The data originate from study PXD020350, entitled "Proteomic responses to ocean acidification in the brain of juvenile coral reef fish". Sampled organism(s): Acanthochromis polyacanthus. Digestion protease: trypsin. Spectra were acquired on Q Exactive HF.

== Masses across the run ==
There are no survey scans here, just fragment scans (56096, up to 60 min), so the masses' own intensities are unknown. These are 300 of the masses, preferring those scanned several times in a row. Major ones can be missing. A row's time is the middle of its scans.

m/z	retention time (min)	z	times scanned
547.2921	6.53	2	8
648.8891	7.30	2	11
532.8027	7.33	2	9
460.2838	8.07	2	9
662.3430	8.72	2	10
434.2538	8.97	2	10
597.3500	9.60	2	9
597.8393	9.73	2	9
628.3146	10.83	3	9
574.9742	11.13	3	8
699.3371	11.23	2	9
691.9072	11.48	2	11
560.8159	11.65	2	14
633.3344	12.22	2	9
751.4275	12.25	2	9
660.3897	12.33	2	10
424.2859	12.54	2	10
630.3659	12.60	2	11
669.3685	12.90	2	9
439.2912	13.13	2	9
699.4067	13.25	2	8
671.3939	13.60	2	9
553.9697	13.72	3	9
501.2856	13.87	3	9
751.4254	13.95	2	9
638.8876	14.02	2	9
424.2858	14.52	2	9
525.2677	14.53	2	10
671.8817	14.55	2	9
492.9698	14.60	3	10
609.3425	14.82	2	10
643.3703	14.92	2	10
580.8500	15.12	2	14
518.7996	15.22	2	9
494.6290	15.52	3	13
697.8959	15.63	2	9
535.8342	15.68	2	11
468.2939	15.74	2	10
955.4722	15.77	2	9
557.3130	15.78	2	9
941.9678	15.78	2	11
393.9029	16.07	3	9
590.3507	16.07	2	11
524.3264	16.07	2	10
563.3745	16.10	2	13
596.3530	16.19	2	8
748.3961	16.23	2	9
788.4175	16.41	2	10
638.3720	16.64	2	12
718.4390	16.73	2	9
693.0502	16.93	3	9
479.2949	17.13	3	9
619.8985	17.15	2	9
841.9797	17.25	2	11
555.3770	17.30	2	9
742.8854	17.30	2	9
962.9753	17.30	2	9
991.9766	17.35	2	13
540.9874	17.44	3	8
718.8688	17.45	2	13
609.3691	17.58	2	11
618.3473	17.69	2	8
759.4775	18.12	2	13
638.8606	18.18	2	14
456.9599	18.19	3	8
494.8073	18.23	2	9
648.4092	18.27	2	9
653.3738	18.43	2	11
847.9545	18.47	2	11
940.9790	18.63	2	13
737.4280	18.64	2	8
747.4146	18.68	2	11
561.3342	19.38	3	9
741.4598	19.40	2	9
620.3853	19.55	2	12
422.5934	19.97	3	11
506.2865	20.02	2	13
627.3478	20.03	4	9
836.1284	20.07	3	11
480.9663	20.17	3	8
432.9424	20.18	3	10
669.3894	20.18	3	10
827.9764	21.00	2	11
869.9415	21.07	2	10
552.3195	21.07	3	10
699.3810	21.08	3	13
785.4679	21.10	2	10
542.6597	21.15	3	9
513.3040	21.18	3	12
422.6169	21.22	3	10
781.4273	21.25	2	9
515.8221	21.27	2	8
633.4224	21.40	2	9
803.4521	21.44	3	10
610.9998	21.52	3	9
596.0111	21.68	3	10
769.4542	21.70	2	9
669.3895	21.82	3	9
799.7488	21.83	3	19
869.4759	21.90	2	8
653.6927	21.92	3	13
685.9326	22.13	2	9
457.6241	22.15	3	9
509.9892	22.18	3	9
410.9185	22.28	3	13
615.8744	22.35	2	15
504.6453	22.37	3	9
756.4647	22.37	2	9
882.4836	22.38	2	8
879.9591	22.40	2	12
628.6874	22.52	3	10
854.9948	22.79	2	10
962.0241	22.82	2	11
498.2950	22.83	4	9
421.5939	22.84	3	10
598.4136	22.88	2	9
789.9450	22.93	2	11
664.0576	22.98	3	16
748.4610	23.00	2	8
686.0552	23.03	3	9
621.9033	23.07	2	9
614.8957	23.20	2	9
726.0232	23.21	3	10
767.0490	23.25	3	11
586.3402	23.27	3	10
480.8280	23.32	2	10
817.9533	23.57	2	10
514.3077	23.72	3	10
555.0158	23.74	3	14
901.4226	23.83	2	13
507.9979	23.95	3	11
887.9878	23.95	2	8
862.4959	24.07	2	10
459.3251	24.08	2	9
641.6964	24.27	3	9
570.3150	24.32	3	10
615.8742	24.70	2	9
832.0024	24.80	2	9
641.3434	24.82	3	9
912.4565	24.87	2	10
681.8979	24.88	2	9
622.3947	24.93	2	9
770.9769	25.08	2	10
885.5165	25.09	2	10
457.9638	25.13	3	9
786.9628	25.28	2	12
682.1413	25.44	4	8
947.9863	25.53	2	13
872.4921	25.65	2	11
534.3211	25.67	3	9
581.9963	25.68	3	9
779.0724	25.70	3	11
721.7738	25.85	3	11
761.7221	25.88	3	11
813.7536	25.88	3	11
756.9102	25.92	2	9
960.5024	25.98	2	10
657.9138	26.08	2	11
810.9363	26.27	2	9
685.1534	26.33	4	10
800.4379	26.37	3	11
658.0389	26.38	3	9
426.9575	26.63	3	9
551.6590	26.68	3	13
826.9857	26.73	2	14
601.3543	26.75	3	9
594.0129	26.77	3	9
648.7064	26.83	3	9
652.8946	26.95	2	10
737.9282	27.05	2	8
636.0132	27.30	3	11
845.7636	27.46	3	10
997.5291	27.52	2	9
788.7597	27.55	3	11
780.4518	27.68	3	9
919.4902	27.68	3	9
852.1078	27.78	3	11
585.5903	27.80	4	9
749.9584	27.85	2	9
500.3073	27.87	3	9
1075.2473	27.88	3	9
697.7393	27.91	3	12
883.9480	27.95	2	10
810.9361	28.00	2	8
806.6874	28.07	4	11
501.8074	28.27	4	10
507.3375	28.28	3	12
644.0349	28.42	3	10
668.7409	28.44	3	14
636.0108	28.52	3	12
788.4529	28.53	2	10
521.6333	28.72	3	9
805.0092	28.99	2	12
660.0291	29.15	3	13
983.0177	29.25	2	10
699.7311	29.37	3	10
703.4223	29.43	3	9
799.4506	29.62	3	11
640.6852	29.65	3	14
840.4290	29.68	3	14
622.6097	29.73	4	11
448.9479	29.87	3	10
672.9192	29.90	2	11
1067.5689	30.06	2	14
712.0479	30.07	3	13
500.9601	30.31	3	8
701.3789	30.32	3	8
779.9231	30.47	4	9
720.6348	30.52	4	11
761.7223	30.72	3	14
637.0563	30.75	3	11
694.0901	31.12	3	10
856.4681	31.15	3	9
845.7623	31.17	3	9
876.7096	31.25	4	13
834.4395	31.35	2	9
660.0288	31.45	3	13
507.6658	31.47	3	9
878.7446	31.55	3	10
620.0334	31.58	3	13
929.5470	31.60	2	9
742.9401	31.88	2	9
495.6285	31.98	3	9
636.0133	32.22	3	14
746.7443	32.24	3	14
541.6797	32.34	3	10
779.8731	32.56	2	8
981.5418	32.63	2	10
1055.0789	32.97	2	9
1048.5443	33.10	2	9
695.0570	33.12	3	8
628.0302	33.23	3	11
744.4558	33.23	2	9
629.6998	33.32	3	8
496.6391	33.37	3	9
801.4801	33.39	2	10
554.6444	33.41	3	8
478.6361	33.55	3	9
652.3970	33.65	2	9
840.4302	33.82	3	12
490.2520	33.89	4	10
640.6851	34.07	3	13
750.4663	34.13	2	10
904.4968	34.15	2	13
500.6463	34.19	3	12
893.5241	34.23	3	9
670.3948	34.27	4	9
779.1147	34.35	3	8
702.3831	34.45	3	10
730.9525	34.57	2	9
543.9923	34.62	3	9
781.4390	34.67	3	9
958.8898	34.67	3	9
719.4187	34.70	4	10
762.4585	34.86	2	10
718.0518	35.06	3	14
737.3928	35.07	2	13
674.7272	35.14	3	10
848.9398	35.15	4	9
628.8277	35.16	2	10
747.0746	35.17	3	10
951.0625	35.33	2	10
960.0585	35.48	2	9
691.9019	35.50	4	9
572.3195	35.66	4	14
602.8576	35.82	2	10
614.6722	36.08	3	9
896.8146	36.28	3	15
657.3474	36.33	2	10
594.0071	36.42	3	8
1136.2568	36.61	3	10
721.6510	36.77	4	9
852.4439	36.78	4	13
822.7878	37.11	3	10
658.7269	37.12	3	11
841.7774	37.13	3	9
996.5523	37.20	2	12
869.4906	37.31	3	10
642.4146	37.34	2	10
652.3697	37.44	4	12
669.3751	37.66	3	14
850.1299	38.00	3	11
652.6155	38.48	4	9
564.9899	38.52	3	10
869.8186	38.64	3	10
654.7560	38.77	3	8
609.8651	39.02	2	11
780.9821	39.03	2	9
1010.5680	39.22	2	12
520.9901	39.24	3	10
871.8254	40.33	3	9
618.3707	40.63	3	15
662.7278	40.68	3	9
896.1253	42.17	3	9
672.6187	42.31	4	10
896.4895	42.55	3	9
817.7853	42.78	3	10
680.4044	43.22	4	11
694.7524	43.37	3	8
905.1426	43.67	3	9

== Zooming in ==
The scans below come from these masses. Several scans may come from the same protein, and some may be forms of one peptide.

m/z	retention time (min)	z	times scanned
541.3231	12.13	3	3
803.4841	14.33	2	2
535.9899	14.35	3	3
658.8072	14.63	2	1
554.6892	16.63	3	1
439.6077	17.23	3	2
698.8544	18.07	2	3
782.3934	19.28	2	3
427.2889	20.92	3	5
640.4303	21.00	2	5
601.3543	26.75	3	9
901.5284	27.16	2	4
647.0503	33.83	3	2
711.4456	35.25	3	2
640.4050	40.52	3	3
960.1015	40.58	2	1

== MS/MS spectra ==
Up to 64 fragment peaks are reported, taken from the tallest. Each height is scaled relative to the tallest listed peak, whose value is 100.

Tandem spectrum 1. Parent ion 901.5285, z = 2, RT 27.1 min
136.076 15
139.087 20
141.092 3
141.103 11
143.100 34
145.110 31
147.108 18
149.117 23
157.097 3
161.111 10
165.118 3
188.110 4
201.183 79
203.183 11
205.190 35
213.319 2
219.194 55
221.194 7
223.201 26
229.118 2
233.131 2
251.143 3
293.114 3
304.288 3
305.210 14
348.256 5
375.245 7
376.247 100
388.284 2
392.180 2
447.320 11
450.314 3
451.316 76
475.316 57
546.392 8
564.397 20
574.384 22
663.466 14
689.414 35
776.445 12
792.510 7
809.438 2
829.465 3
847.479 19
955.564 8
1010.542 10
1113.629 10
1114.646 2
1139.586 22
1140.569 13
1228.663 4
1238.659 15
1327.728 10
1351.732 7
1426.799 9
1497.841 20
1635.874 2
Annotation: Imm-Y = 136.08; EV internal = 229.12; YE internal = 293.11; tag ion = 305.21; a1 = 348.26; b1 = 376.25; YEV internal = 392.18; a2 = 447.32; y1 = 451.32; b2 = 475.32; a3 = 546.39; y2 = 564.40; b3 = 574.38; y3 = 663.47; b4 = 689.41; b5 = 776.45; y4 = 792.51; b6-H2O = 829.47; b6 = 847.48; y5 = 955.56; b7 = 1010.54; y7 = 1113.63; b8 = 1139.59; y8 = 1228.66; b9 = 1238.66; y9 = 1327.73; b10 = 1351.73; y10 = 1426.80
Assignment: [iTRAQ8plex]-AVVDSAYEVIK[iTRAQ8plex] - secure, 99%
From: L-lactate dehydrogenase (A0A3Q1GSQ3)

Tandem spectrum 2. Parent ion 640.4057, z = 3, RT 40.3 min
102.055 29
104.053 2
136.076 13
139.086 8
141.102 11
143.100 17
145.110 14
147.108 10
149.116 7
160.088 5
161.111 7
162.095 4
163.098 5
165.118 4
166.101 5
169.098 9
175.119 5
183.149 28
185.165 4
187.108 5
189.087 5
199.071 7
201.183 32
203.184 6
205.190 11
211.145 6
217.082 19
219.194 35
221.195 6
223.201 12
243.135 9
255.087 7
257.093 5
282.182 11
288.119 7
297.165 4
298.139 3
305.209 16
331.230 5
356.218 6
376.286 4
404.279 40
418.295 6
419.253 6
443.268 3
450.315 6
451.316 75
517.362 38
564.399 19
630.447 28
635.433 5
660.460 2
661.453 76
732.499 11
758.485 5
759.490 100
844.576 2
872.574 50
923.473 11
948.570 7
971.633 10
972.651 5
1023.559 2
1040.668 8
Annotation: Imm-E = 102.06; AP-CO internal = 141.10; AP internal = 169.10; PI-CO internal = 183.15; VS internal = 187.11; SE-CO internal = 189.09; SE-H2O internal = 199.07; PI internal = 211.15; SE internal = 217.08; LE internal = 243.14; API internal = 282.18; SEA internal = 288.12; EAP internal = 298.14; tag ion = 305.21; y3++ = 331.23; ILE internal = 356.22; a1 = 376.29; b1 = 404.28; y1 = 451.32; b2 = 517.36; y2 = 564.40; b3 = 630.45; y3 = 661.45; b4 = 759.49; a5 = 844.58; b5 = 872.57; y6 = 948.57; b6 = 971.63; b7-H2O = 1040.67
Assignment: [iTRAQ8plex]-VILELVSEAPIK[iTRAQ8plex] - secure, 99%
From: Heterogeneous nuclear ribonucleoprotein K (A0A3Q1ENS1)

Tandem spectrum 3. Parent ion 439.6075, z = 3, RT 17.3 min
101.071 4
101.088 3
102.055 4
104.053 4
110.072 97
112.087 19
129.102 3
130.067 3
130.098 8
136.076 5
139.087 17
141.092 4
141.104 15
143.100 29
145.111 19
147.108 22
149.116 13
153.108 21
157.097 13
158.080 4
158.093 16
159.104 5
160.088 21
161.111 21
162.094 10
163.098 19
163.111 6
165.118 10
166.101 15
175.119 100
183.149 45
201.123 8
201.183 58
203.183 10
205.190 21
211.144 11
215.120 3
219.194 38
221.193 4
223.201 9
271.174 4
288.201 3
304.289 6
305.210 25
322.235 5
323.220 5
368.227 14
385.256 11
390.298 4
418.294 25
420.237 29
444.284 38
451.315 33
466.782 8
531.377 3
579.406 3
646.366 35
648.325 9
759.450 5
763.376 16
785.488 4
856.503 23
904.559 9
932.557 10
Annotation: Imm-R-NH3 = 112.09; y1-NH3 = 158.09; y1 = 175.12; y2-NH3 = 271.17; y2 = 288.20; tag ion = 305.21; y3-NH3 = 368.23; y3 = 385.26; y8-NH3++ = 420.24; b6++ = 466.78; y6 = 646.37; y7 = 759.45; b5 = 785.49; y8 = 856.50; a6 = 904.56; b6 = 932.56
Assignment: [iTRAQ8plex]-RPIGGFPIR - secure, 99%
From: Heterogeneous nuclear ribonucleoprotein K (A0A3Q1ENS1)

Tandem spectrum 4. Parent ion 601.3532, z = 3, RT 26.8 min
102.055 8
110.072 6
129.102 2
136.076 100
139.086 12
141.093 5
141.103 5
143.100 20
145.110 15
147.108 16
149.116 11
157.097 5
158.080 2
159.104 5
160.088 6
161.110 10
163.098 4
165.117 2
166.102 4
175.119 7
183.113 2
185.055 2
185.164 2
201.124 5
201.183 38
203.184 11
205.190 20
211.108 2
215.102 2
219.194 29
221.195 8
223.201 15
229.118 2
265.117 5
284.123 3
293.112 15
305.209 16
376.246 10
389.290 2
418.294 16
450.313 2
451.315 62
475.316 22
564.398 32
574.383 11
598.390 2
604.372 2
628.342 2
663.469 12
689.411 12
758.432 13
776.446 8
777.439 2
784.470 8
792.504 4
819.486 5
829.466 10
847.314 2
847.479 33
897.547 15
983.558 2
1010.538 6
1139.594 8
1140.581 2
Same neutral mass as scan 1, at another charge and at about the same time. Shared peaks include scan 1's b5, b6, b7, b8, y1, y2, y3 and y4.
Annotation: Imm-E = 102.06; Imm-Y = 136.08; EV-CO internal = 201.12; EV-H2O internal = 211.11; VD internal = 215.10; EV internal = 229.12; YE-CO internal = 265.12; YE internal = 293.11; tag ion = 305.21; b1 = 376.25; y1 = 451.32; b2 = 475.32; y2 = 564.40; b3 = 574.38; y3 = 663.47; b4 = 689.41; b5-H2O = 758.43; b5 = 776.45; y4 = 792.50; a6 = 819.49; b6-H2O = 829.47; b6 = 847.48; b7 = 1010.54; b8 = 1139.59
Assignment: [iTRAQ8plex]-AVVDSAYEVIK[iTRAQ8plex] - secure, 99%
From: L-lactate dehydrogenase (A0A3Q1GSQ3)

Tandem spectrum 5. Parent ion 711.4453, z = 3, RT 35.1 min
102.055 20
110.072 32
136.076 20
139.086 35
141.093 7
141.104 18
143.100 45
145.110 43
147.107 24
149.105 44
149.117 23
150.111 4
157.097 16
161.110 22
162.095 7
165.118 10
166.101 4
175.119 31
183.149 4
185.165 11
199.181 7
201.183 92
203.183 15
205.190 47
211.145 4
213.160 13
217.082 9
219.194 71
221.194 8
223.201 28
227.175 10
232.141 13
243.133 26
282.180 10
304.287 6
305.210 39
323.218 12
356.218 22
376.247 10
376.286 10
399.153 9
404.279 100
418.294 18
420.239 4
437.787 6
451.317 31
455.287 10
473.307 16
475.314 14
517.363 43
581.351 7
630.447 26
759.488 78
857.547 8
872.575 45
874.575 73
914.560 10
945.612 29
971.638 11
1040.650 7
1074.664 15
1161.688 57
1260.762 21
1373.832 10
Against scan 2, the neutral mass is about 213.12 Da heavier. Shared peaks include that scan's b1, b2, b3, b4, b5 and b6. Shifted by that mass, divided by the ion's charge: scan 2's y3 to 874.58 (y5 here), y3++ to 437.79 (y5++ here), y6 to 1161.69 (y8 here).
Annotation: Imm-E = 102.06; y1 = 175.12; y2 = 232.14; API internal = 282.18; tag ion = 305.21; ILE internal = 356.22; a1 = 376.29; b1 = 404.28; y5++ = 437.79; LELV internal = 455.29; y6++ = 473.31; b2 = 517.36; y8++ = 581.35; b3 = 630.45; b4 = 759.49; y5-NH3 = 857.55; b5 = 872.58; y5 = 874.58; y6 = 945.61; b6 = 971.64; b7-H2O = 1040.65; y7 = 1074.66; y8 = 1161.69; y9 = 1260.76; y10 = 1373.83
Assignment: [iTRAQ8plex]-VILELVSEAPIK[iTRAQ8plex]GR - secure, 99%
From: Heterogeneous nuclear ribonucleoprotein K (A0A3Q1ENS1)

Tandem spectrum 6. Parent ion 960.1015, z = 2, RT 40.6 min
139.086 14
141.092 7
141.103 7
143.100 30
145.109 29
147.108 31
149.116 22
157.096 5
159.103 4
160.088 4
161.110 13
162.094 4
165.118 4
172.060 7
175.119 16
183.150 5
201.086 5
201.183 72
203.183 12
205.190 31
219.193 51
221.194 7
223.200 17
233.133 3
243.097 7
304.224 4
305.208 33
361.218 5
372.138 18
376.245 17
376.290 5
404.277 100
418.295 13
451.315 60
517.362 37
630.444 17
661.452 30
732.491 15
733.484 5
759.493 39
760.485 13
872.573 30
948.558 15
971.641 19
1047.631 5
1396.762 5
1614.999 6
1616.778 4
The same neutral mass as scan 2, at another charge and at about the same time. Recurring here: scan 2's b2, b3, b4, b5, b6, y1, y3 and y6.
Annotation: EA internal = 201.09; tag ion = 305.21; a1 = 376.29; b1 = 404.28; y1 = 451.32; b2 = 517.36; b3 = 630.44; y3 = 661.45; y4 = 732.49; b4 = 759.49; b5 = 872.57; y6 = 948.56; b6 = 971.64; y7 = 1047.63
Assignment: [iTRAQ8plex]-VILELVSEAPIK[iTRAQ8plex] - secure, 99%
From: Heterogeneous nuclear ribonucleoprotein K (A0A3Q1ENS1)

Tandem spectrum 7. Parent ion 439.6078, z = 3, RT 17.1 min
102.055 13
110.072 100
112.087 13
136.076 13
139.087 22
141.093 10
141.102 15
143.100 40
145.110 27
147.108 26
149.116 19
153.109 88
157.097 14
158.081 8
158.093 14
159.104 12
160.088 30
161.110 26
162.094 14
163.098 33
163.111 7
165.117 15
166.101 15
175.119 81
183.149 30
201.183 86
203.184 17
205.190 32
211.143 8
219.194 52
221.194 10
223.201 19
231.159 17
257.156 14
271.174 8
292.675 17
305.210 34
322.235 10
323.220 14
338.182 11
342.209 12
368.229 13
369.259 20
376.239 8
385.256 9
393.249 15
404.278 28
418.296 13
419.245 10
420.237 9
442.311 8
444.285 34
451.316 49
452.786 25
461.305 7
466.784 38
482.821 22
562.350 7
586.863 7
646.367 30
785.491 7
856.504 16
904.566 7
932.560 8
Same precursor as scan 3 and at about the same time. The peaks in common include scan 3's b5, b6, b6++, y1, y3, y6 and y8.
Annotation: Imm-R-NH3 = 112.09; y1-NH3 = 158.09; y1 = 175.12; b1++ = 231.16; y2-NH3 = 271.17; tag ion = 305.21; y3-NH3 = 368.23; y3 = 385.26; b5++ = 393.25; y8-NH3++ = 420.24; b6++ = 466.78; y6 = 646.37; b5 = 785.49; y8 = 856.50; a6 = 904.57; b6 = 932.56
Assignment: [iTRAQ8plex]-RPIGGFPIR - secure, 99%
From: Heterogeneous nuclear ribonucleoprotein K (A0A3Q1ENS1)

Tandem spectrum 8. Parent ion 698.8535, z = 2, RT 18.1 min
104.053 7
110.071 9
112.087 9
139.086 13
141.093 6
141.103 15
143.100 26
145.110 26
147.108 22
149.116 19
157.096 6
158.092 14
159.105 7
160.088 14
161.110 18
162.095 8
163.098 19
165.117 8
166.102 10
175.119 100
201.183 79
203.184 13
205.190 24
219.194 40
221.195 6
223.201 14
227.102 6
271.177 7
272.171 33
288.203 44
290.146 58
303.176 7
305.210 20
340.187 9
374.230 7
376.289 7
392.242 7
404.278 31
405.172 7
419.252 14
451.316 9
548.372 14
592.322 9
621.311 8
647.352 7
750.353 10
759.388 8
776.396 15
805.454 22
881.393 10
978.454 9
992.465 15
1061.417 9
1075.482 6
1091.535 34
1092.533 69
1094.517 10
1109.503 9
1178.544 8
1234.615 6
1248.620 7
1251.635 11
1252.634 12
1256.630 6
Annotation: Imm-M = 104.05; Imm-R-NH3 = 112.09; y1-NH3 = 158.09; y1 = 175.12; y2-NH3 = 271.18; y2 = 288.20; tag ion = 305.21; b1 = 419.25; b3 = 621.31; y5 = 647.35; b4 = 750.35; y6 = 776.40; b5 = 881.39; y8 = 978.45; b7 = 1109.50
Assignment: [iTRAQ8plex]-NSDEMVELR - secure, 99%
From: a variant or close relative of Heterogeneous nuclear ribonucleoprotein K (A0A3Q1ENS1)

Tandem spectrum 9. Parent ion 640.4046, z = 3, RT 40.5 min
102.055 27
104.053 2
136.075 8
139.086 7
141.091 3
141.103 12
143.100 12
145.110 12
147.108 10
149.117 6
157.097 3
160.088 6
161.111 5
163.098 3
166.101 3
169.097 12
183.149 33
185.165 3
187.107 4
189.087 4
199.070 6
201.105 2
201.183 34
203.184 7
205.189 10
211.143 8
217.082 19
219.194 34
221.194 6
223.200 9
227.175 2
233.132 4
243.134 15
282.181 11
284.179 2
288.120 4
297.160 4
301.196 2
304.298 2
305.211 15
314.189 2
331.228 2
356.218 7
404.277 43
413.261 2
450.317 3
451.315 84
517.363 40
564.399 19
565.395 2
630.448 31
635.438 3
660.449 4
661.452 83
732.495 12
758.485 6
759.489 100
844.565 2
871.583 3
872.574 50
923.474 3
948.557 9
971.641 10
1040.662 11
The same precursor as scan 2 and at about the same time. Recurring here: scan 2's b4, b5, b6, y1, y2, y3, y3++ and y6.
Annotation: Imm-E = 102.06; AP-CO internal = 141.10; AP internal = 169.10; PI-CO internal = 183.15; VS internal = 187.11; SE-CO internal = 189.09; SE-H2O internal = 199.07; PI internal = 211.14; SE internal = 217.08; IL internal = 227.18; LE internal = 243.13; API internal = 282.18; SEA internal = 288.12; tag ion = 305.21; y3++ = 331.23; ILE internal = 356.22; b1 = 404.28; y1 = 451.32; b2 = 517.36; y2 = 564.40; b3 = 630.45; y3 = 661.45; y4 = 732.50; b4 = 759.49; b5 = 872.57; y6 = 948.56; b6 = 971.64; b7-H2O = 1040.66
Assignment: [iTRAQ8plex]-VILELVSEAPIK[iTRAQ8plex] - secure, 99%
From: Heterogeneous nuclear ribonucleoprotein K (A0A3Q1ENS1)

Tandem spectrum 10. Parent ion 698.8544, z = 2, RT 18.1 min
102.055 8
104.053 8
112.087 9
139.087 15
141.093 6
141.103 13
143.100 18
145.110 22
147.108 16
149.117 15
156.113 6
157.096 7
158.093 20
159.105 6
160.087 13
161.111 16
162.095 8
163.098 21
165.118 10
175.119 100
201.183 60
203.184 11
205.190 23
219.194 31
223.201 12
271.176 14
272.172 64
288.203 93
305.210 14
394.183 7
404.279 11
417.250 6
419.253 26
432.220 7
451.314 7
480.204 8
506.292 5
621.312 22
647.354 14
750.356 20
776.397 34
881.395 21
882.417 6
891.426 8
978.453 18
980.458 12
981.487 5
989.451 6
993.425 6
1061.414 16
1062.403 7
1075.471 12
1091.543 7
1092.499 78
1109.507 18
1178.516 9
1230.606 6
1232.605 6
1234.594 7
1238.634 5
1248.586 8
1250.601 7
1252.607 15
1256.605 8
Same precursor as scan 8 and at about the same time. Recurring here: scan 8's b4, b5, b7, y1, y2, y5, y6 and y8.
Annotation: Imm-E = 102.06; Imm-M = 104.05; Imm-R-NH3 = 112.09; y1-NH3 = 158.09; y1 = 175.12; y2-NH3 = 271.18; y2 = 288.20; tag ion = 305.21; y3 = 417.25; b1 = 419.25; b2 = 506.29; b3 = 621.31; y5 = 647.35; b4 = 750.36; y6 = 776.40; b5 = 881.40; y7 = 891.43; y8 = 978.45; b6 = 980.46; b7 = 1109.51
Assignment: [iTRAQ8plex]-NSDEMVELR - secure, 99%
From: a variant or close relative of Heterogeneous nuclear ribonucleoprotein K (A0A3Q1ENS1)

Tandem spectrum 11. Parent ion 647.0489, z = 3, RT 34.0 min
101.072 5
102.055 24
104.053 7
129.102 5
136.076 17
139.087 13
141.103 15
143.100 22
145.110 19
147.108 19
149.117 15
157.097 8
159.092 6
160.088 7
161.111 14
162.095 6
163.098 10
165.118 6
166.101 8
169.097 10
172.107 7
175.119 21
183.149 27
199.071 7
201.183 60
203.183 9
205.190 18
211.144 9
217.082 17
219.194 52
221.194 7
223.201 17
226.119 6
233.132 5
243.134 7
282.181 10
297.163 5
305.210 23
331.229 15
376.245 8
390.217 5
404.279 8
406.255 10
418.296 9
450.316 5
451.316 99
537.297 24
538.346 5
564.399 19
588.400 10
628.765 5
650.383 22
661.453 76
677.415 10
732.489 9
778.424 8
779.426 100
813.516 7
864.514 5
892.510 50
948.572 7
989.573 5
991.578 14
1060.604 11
Annotation: Imm-E = 102.06; Imm-M = 104.05; AP-CO internal = 141.10; AP internal = 169.10; PI-CO internal = 183.15; SE-H2O internal = 199.07; PI internal = 211.14; SE internal = 217.08; LE internal = 243.13; API internal = 282.18; tag ion = 305.21; y3++ = 331.23; b1 = 406.26; y1 = 451.32; b2 = 537.30; y2 = 564.40; b3 = 650.38; y3 = 661.45; y4 = 732.49; b4 = 779.43; a5 = 864.51; b5 = 892.51; y6 = 948.57; b6 = 991.58; b7-H2O = 1060.60
Assignment: [iTRAQ8plex]-TMLELVSEAPIK[iTRAQ8plex] - secure, 99%
From: a variant or close relative of Heterogeneous nuclear ribonucleoprotein K (A0A3Q1ENS1)

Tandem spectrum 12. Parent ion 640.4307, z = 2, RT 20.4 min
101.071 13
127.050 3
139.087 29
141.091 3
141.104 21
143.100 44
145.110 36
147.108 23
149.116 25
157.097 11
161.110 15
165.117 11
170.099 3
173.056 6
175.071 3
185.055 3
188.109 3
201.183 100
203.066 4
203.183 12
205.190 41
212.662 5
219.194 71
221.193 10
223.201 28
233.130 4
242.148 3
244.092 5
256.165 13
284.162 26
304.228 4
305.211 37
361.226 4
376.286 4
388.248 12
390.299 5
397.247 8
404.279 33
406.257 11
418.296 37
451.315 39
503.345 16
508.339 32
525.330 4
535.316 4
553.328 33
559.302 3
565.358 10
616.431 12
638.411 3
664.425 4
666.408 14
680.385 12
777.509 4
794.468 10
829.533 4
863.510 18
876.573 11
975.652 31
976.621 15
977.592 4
Annotation: tag ion = 305.21; a1 = 376.29; b1 = 404.28; y1 = 451.32; b2 = 503.35; y2 = 508.34; y3 = 565.36; b3 = 616.43; y4 = 664.43; y5 = 777.51; b6 = 829.53; y6 = 876.57
Assignment: [iTRAQ8plex]-VVLVGGK[iTRAQ8plex] - secure, 99%
From: Heterogeneous nuclear ribonucleoprotein K (A0A3Q1ENS1)

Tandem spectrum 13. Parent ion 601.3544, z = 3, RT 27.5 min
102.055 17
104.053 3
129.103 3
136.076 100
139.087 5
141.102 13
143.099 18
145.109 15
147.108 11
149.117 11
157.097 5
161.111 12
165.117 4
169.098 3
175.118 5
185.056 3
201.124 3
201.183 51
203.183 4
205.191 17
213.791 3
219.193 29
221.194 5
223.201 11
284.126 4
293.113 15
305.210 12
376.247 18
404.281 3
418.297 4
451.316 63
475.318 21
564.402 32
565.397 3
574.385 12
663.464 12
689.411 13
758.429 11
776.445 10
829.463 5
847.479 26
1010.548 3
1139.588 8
The same neutral mass as scan 1, in a different charge state and at about the same time. Shared peaks include that scan's b4, b5, b6, b7, b8, y1, y2 and y3.
Annotation: Imm-E = 102.06; Imm-Y = 136.08; YE internal = 293.11; tag ion = 305.21; b1 = 376.25; y1 = 451.32; b2 = 475.32; y2 = 564.40; b3 = 574.39; y3 = 663.46; b4 = 689.41; b5-H2O = 758.43; b5 = 776.45; b6-H2O = 829.46; b6 = 847.48; b7 = 1010.55; b8 = 1139.59
Assignment: [iTRAQ8plex]-AVVDSAYEVIK[iTRAQ8plex] - secure, 99%
From: L-lactate dehydrogenase (A0A3Q1GSQ3)

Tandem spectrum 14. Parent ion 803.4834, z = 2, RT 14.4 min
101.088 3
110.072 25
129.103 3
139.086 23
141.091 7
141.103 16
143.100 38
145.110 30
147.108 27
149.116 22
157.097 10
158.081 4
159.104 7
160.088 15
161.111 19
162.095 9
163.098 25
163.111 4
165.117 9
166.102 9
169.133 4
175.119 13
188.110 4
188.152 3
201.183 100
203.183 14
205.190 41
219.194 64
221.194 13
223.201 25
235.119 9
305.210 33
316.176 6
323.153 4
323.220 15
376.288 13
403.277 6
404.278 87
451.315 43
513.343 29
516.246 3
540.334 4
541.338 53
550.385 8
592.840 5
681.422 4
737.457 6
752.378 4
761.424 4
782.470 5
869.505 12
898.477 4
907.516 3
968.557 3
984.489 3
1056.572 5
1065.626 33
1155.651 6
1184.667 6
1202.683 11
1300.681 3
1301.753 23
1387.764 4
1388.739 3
Annotation: Imm-H = 110.07; tag ion = 305.21; a1 = 376.29; b1 = 404.28; y1 = 451.32; a2 = 513.34; PVSTM internal = 516.25; b2 = 541.34; y2 = 550.39; y8-H2O++ = 592.84; y3 = 681.42; b4 = 737.46; y4 = 782.47; y5 = 869.51; b6-H2O = 907.52; y6 = 968.56; b7 = 1056.57; y7 = 1065.63; b8 = 1155.65; y8-H2O = 1184.67; y8 = 1202.68
Assignment: [iTRAQ8plex]-VHPVSTMVK[iTRAQ8plex] - secure, 99%
From: L-lactate dehydrogenase (A0A3Q1GSQ3)

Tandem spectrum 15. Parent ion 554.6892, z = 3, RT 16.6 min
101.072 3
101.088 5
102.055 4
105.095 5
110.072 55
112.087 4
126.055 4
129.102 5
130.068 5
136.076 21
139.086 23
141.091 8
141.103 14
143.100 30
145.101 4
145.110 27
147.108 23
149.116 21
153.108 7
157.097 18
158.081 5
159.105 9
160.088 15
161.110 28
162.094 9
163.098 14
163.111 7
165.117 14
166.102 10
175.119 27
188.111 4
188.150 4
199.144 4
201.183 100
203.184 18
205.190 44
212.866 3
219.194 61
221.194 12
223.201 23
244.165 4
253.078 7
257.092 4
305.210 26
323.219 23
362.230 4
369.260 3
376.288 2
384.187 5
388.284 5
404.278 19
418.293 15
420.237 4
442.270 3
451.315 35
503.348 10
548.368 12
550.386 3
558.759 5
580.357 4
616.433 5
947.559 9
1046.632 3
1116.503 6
Compared with scan 12, the neutral mass is about 382.20 Da heavier. The peaks in common include scan 12's b1, b2 and b3. Moved by the same mass: scan 12's y3 to 947.56 (y6 here), y4 to 1046.63 (y7 here).
Annotation: Imm-E = 102.06; Imm-R-NH3 = 112.09; y1 = 175.12; tag ion = 305.21; a1 = 376.29; y3-NH3 = 384.19; b1 = 404.28; b2 = 503.35; y8++ = 580.36; b3 = 616.43; y6 = 947.56; y7 = 1046.63
Assignment: [iTRAQ8plex]-VVLVGGK[iTRAQ8plex]PER - probable, 90%
From: Heterogeneous nuclear ribonucleoprotein K (A0A3Q1ENS1)

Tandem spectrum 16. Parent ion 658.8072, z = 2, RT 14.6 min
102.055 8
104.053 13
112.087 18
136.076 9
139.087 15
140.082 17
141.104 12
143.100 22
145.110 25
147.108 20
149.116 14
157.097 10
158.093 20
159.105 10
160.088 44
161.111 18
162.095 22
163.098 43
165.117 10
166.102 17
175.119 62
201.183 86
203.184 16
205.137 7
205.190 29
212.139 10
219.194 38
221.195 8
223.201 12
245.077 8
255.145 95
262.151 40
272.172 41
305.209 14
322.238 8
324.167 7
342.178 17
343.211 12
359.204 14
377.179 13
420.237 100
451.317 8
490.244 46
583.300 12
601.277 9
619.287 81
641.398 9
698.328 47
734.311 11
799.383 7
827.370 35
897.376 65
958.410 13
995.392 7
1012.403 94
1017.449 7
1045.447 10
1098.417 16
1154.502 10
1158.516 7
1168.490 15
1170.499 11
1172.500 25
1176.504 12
Annotation: Imm-E = 102.06; Imm-M = 104.05; Imm-R-NH3 = 112.09; Imm-Y = 136.08; y1-NH3 = 158.09; y1 = 175.12; DE internal = 245.08; y2-NH3 = 255.15; y2 = 272.17; y3-NH3 = 342.18; y3 = 359.20; b1 = 420.24; y4 = 490.24; b2 = 583.30; y5-H2O = 601.28; y5 = 619.29; b3 = 698.33; y6 = 734.31; b4 = 827.37; y7 = 897.38; b5 = 958.41; a6 = 1017.45; b6 = 1045.45
Assignment: [iTRAQ8plex]-DYDEMSPR - secure, 99%
From: a variant or close relative of Heterogeneous nuclear ribonucleoprotein K (A0A3Q1ENS1)

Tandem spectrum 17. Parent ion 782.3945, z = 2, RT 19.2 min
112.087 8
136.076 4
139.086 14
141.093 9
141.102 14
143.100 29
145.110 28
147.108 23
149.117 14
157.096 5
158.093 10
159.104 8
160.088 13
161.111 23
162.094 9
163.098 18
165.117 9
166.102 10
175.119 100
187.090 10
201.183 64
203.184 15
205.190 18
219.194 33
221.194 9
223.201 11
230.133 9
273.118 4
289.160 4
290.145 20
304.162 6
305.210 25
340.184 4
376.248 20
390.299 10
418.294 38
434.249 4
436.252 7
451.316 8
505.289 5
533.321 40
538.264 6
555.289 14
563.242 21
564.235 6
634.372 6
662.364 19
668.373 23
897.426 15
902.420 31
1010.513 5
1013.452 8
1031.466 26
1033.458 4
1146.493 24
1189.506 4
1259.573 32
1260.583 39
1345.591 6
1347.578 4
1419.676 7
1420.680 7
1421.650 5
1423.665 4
Annotation: Imm-R-NH3 = 112.09; y1-NH3 = 158.09; y1 = 175.12; y2-NH3 = 273.12; y2 = 290.15; tag ion = 305.21; EPL internal = 340.18; a1 = 390.30; b1 = 418.29; b2 = 533.32; y5 = 563.24; a3 = 634.37; b3 = 662.36; y8 = 902.42; y9-H2O = 1013.45; y9 = 1031.47; y10 = 1146.49
Assignment: [iTRAQ8plex]-IDEPLEGSEDR - secure, 99%
From: Heterogeneous nuclear ribonucleoprotein K (A0A3Q1ENS1)
Probable co-eluting peptide: [iTRAQ8plex]-AENYDIPPADR [z=2] - b2 = 505.29; y5 = 555.29; y6 = 668.37; b5 = 897.43; b6 = 1010.51

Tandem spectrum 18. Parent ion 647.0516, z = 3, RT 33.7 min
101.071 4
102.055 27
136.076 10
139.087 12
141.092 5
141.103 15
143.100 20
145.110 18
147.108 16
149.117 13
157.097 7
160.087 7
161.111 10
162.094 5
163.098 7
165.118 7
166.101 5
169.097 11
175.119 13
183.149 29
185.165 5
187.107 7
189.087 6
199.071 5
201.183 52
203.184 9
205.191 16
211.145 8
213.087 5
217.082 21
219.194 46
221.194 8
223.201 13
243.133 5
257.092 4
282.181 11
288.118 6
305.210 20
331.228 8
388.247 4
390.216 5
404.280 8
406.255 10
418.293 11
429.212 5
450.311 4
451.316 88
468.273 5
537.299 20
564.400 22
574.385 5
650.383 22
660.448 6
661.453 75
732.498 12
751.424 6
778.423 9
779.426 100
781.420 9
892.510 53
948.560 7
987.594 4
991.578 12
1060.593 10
The same precursor as scan 11 and at about the same time. The peaks in common include that scan's b5, b6, y1, y2, y3, y3++, y4 and y6.
Annotation: Imm-E = 102.06; AP-CO internal = 141.10; AP internal = 169.10; PI-CO internal = 183.15; VS internal = 187.11; SE-CO internal = 189.09; SE-H2O internal = 199.07; PI internal = 211.15; SE internal = 217.08; LE internal = 243.13; API internal = 282.18; SEA internal = 288.12; tag ion = 305.21; y3++ = 331.23; b1 = 406.26; y1 = 451.32; b2 = 537.30; y2 = 564.40; b3 = 650.38; y3 = 661.45; y4 = 732.50; b4 = 779.43; b5 = 892.51; y6 = 948.56; b6 = 991.58; b7-H2O = 1060.59
Assignment: [iTRAQ8plex]-TMLELVSEAPIK[iTRAQ8plex] - secure, 99%
From: a variant or close relative of Heterogeneous nuclear ribonucleoprotein K (A0A3Q1ENS1)

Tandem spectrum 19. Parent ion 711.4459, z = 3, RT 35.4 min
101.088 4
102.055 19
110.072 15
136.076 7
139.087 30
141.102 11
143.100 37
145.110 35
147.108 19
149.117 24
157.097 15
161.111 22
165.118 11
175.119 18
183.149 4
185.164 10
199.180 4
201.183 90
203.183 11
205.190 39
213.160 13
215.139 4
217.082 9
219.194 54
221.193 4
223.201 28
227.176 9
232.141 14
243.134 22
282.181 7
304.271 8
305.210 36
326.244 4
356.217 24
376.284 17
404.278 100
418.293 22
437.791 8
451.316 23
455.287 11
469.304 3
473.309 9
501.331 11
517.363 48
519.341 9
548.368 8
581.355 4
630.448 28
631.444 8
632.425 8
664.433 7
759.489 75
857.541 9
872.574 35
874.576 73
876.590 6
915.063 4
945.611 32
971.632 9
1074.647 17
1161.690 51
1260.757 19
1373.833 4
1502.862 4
Same precursor as scan 5 and at about the same time. The peaks in common include that scan's y5++, y6, y6++, y7, y8, y8++, y9 and y10.
Annotation: Imm-E = 102.06; y1 = 175.12; LV-CO internal = 185.16; IL-CO internal = 199.18; LV internal = 213.16; LE-CO internal = 215.14; SE internal = 217.08; IL internal = 227.18; y2 = 232.14; LE internal = 243.13; API internal = 282.18; tag ion = 305.21; ILE internal = 356.22; a1 = 376.28; b1 = 404.28; y5++ = 437.79; LELV internal = 455.29; ILEL internal = 469.30; y6++ = 473.31; b2 = 517.36; y8++ = 581.36; b3 = 630.45; y3 = 664.43; b4 = 759.49; y5-NH3 = 857.54; b5 = 872.57; y5 = 874.58; y6 = 945.61; b6 = 971.63; y7 = 1074.65; y8 = 1161.69; y9 = 1260.76; y10 = 1373.83; y11 = 1502.86
Assignment: [iTRAQ8plex]-VILELVSEAPIK[iTRAQ8plex]GR - secure, 99%
From: Heterogeneous nuclear ribonucleoprotein K (A0A3Q1ENS1)

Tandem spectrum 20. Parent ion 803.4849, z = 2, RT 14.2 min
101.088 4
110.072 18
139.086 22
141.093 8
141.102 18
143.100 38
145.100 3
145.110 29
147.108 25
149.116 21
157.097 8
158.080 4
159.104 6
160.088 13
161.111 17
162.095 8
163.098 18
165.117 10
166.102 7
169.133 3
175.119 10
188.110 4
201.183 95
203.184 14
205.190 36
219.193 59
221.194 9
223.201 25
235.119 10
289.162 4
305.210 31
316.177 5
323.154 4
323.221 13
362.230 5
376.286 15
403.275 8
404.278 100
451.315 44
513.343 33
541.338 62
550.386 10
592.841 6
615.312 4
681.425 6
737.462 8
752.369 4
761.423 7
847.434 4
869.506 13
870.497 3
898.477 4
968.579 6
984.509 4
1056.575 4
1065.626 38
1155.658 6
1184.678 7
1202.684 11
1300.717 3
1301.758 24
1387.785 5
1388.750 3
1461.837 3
The same precursor as scan 14 and at about the same time. The peaks in common include scan 14's b8, y1, y2, y3, y5, y6, y7 and y8.
Annotation: Imm-H = 110.07; tag ion = 305.21; a1 = 376.29; b1 = 404.28; y1 = 451.32; a2 = 513.34; b2 = 541.34; y2 = 550.39; y8-H2O++ = 592.84; PVSTMV internal = 615.31; y3 = 681.43; b4 = 737.46; y5 = 869.51; y6 = 968.58; b7 = 1056.58; y7 = 1065.63; b8 = 1155.66; y8-H2O = 1184.68; y8 = 1202.68
Assignment: [iTRAQ8plex]-VHPVSTMVK[iTRAQ8plex] - secure, 99%
From: L-lactate dehydrogenase (A0A3Q1GSQ3)

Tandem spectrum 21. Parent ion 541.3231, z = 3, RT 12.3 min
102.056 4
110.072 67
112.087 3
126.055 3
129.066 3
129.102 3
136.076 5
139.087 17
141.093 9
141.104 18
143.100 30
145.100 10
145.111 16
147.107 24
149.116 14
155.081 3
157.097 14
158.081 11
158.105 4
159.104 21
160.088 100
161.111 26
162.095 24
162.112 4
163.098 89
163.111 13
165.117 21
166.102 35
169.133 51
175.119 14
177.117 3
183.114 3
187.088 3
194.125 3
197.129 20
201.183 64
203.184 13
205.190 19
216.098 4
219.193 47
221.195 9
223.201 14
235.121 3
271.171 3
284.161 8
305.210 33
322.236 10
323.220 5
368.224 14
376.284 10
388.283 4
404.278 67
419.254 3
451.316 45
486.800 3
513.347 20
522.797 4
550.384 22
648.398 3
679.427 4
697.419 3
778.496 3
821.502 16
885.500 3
Compared with scan 20, this peptide measures about 15.99 Da heavier. Recurring here: that scan's b1, y1 and y2. Moved by the same mass: that scan's y3 to 697.42, y5 to 885.50.
Annotation: Imm-H = 110.07; b2++ = 271.17; PVS internal = 284.16; tag ion = 305.21; a1 = 376.28; b1 = 404.28; y1 = 451.32; a2 = 513.35; y2 = 550.38; y3 = 697.42; y5-CH4SO = 821.50; y5 = 885.50
Assignment: [iTRAQ8plex]-VHPVSTM[Oxidation]VK[iTRAQ8plex] - secure, 99%
From: L-lactate dehydrogenase (A0A3Q1GSQ3)

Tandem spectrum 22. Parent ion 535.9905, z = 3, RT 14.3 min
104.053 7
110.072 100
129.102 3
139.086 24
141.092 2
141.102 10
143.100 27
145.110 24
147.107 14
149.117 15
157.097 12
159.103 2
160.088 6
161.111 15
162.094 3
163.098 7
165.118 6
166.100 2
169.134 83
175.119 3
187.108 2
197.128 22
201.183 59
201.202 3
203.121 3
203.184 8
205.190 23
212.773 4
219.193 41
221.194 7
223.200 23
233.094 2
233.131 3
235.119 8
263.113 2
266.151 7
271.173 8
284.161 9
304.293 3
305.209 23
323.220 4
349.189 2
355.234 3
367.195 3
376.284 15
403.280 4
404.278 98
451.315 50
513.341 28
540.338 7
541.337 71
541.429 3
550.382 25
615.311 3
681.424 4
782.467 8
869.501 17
Same neutral mass as scan 14, at another charge and at about the same time. The peaks in common include that scan's b1, b2, y1, y2, y3, y4 and y5.
Annotation: Imm-M = 104.05; Imm-H = 110.07; PV-CO internal = 169.13; VS internal = 187.11; PV internal = 197.13; TM internal = 233.09; HP internal = 235.12; PVS-H2O internal = 266.15; b2++ = 271.17; PVS internal = 284.16; tag ion = 305.21; a1 = 376.28; b1 = 404.28; y1 = 451.32; a2 = 513.34; b2 = 541.34; y2 = 550.38; PVSTMV internal = 615.31; y3 = 681.42; y4 = 782.47; y5 = 869.50
Assignment: [iTRAQ8plex]-VHPVSTMVK[iTRAQ8plex] - secure, 99%
From: L-lactate dehydrogenase (A0A3Q1GSQ3)

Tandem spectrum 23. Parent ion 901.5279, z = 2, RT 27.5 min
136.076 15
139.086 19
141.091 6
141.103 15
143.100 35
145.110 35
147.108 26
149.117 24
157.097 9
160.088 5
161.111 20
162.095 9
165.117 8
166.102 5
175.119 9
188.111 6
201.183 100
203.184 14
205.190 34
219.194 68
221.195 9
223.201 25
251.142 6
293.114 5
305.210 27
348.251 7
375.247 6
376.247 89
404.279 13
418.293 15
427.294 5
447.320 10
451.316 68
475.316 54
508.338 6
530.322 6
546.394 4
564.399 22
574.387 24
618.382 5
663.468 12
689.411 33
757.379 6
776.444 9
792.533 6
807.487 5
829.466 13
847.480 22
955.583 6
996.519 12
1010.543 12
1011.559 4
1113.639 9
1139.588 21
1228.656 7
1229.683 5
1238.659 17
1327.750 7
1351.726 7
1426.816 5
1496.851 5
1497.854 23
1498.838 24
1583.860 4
Same neutral mass as scan 13, in a different charge state and at about the same time. Recurring here: that scan's b4, b5, b6, b7, b8, y1, y2 and y3.
Annotation: Imm-Y = 136.08; YE internal = 293.11; tag ion = 305.21; a1 = 348.25; b1 = 376.25; a2 = 447.32; y1 = 451.32; b2 = 475.32; a3 = 546.39; y2 = 564.40; b3 = 574.39; y3 = 663.47; b4 = 689.41; b5 = 776.44; b6-H2O = 829.47; b6 = 847.48; y5 = 955.58; b7 = 1010.54; y7 = 1113.64; b8 = 1139.59; y8 = 1228.66; b9 = 1238.66; y9 = 1327.75; b10 = 1351.73; y10 = 1426.82
Assignment: [iTRAQ8plex]-AVVDSAYEVIK[iTRAQ8plex] - secure, 99%
From: L-lactate dehydrogenase (A0A3Q1GSQ3)

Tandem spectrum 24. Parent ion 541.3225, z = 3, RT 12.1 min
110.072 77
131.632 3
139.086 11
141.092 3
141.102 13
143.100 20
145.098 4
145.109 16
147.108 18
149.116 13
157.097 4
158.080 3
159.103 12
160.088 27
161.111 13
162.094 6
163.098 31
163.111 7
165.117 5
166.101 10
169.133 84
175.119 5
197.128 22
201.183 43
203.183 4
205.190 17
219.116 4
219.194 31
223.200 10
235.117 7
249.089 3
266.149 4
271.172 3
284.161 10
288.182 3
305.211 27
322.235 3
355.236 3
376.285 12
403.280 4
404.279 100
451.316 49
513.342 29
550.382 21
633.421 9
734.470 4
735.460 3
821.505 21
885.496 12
The same precursor as scan 21 and at about the same time. Recurring here: scan 21's b1, b2++, y1, y2 and y5.
Annotation: Imm-H = 110.07; PVS-H2O internal = 266.15; b2++ = 271.17; PVS internal = 284.16; tag ion = 305.21; a1 = 376.29; b1 = 404.28; y1 = 451.32; a2 = 513.34; y2 = 550.38; y3-CH4SO = 633.42; y4-CH4SO = 734.47; y5-CH4SO = 821.51; y5 = 885.50
Assignment: [iTRAQ8plex]-VHPVSTM[Oxidation]VK[iTRAQ8plex] - secure, 98%
From: L-lactate dehydrogenase (A0A3Q1GSQ3)

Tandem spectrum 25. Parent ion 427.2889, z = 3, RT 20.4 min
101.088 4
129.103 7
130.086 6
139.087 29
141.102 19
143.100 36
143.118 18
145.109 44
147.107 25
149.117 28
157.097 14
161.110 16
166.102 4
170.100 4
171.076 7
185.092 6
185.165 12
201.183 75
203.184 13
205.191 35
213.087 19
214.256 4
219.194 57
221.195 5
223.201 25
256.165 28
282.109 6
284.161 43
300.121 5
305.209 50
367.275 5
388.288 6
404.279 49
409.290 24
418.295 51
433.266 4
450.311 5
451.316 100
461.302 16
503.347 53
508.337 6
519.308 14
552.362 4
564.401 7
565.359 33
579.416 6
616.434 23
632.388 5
Same neutral mass as scan 12, in a different charge state and at about the same time. Recurring here: that scan's b1, b2, b3, y1, y2 and y3.
Annotation: tag ion = 305.21; b1 = 404.28; y1 = 451.32; b2 = 503.35; y2 = 508.34; y3 = 565.36; b3 = 616.43
Assignment: [iTRAQ8plex]-VVLVGGK[iTRAQ8plex] - secure, 98%
From: Heterogeneous nuclear ribonucleoprotein K (A0A3Q1ENS1)

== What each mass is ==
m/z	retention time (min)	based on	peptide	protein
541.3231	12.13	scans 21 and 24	[iTRAQ8plex]-VHPVSTM[Oxidation]VK[iTRAQ8plex]	L-lactate dehydrogenase (A0A3Q1GSQ3)
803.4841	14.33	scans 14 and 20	[iTRAQ8plex]-VHPVSTMVK[iTRAQ8plex]	L-lactate dehydrogenase (A0A3Q1GSQ3)
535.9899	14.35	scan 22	[iTRAQ8plex]-VHPVSTMVK[iTRAQ8plex]	L-lactate dehydrogenase (A0A3Q1GSQ3)
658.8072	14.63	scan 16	[iTRAQ8plex]-DYDEMSPR	a variant or close relative of Heterogeneous nuclear ribonucleoprotein K (A0A3Q1ENS1)
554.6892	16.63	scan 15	[iTRAQ8plex]-VVLVGGK[iTRAQ8plex]PER	Heterogeneous nuclear ribonucleoprotein K (A0A3Q1ENS1)
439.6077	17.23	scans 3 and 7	[iTRAQ8plex]-RPIGGFPIR	Heterogeneous nuclear ribonucleoprotein K (A0A3Q1ENS1)
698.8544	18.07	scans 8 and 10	[iTRAQ8plex]-NSDEMVELR	a variant or close relative of Heterogeneous nuclear ribonucleoprotein K (A0A3Q1ENS1)
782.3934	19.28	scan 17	[iTRAQ8plex]-IDEPLEGSEDR	Heterogeneous nuclear ribonucleoprotein K (A0A3Q1ENS1)
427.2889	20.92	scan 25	[iTRAQ8plex]-VVLVGGK[iTRAQ8plex]	Heterogeneous nuclear ribonucleoprotein K (A0A3Q1ENS1)
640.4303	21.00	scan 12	[iTRAQ8plex]-VVLVGGK[iTRAQ8plex]	Heterogeneous nuclear ribonucleoprotein K (A0A3Q1ENS1)
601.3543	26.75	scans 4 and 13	[iTRAQ8plex]-AVVDSAYEVIK[iTRAQ8plex]	L-lactate dehydrogenase (A0A3Q1GSQ3)
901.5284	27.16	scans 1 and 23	[iTRAQ8plex]-AVVDSAYEVIK[iTRAQ8plex]	L-lactate dehydrogenase (A0A3Q1GSQ3)
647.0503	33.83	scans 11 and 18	[iTRAQ8plex]-TMLELVSEAPIK[iTRAQ8plex]	a variant or close relative of Heterogeneous nuclear ribonucleoprotein K (A0A3Q1ENS1)
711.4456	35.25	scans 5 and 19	[iTRAQ8plex]-VILELVSEAPIK[iTRAQ8plex]GR	Heterogeneous nuclear ribonucleoprotein K (A0A3Q1ENS1)
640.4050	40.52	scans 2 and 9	[iTRAQ8plex]-VILELVSEAPIK[iTRAQ8plex]	Heterogeneous nuclear ribonucleoprotein K (A0A3Q1ENS1)
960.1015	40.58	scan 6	[iTRAQ8plex]-VILELVSEAPIK[iTRAQ8plex]	Heterogeneous nuclear ribonucleoprotein K (A0A3Q1ENS1)

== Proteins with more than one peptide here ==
- Scans 1, 4, 13, 14, 20, 21, 22, 23 and 24: 2 peptides of L-lactate dehydrogenase (A0A3Q1GSQ3). These scans cover residues 234-244 and 271-279 of its 334 residues.
- Scans 2, 3, 5, 6, 7, 8, 9, 10, 11, 12, 15, 16, 17, 18, 19 and 25: 9 peptides of Heterogeneous nuclear ribonucleoprotein K (A0A3Q1ENS1) or of its close relatives.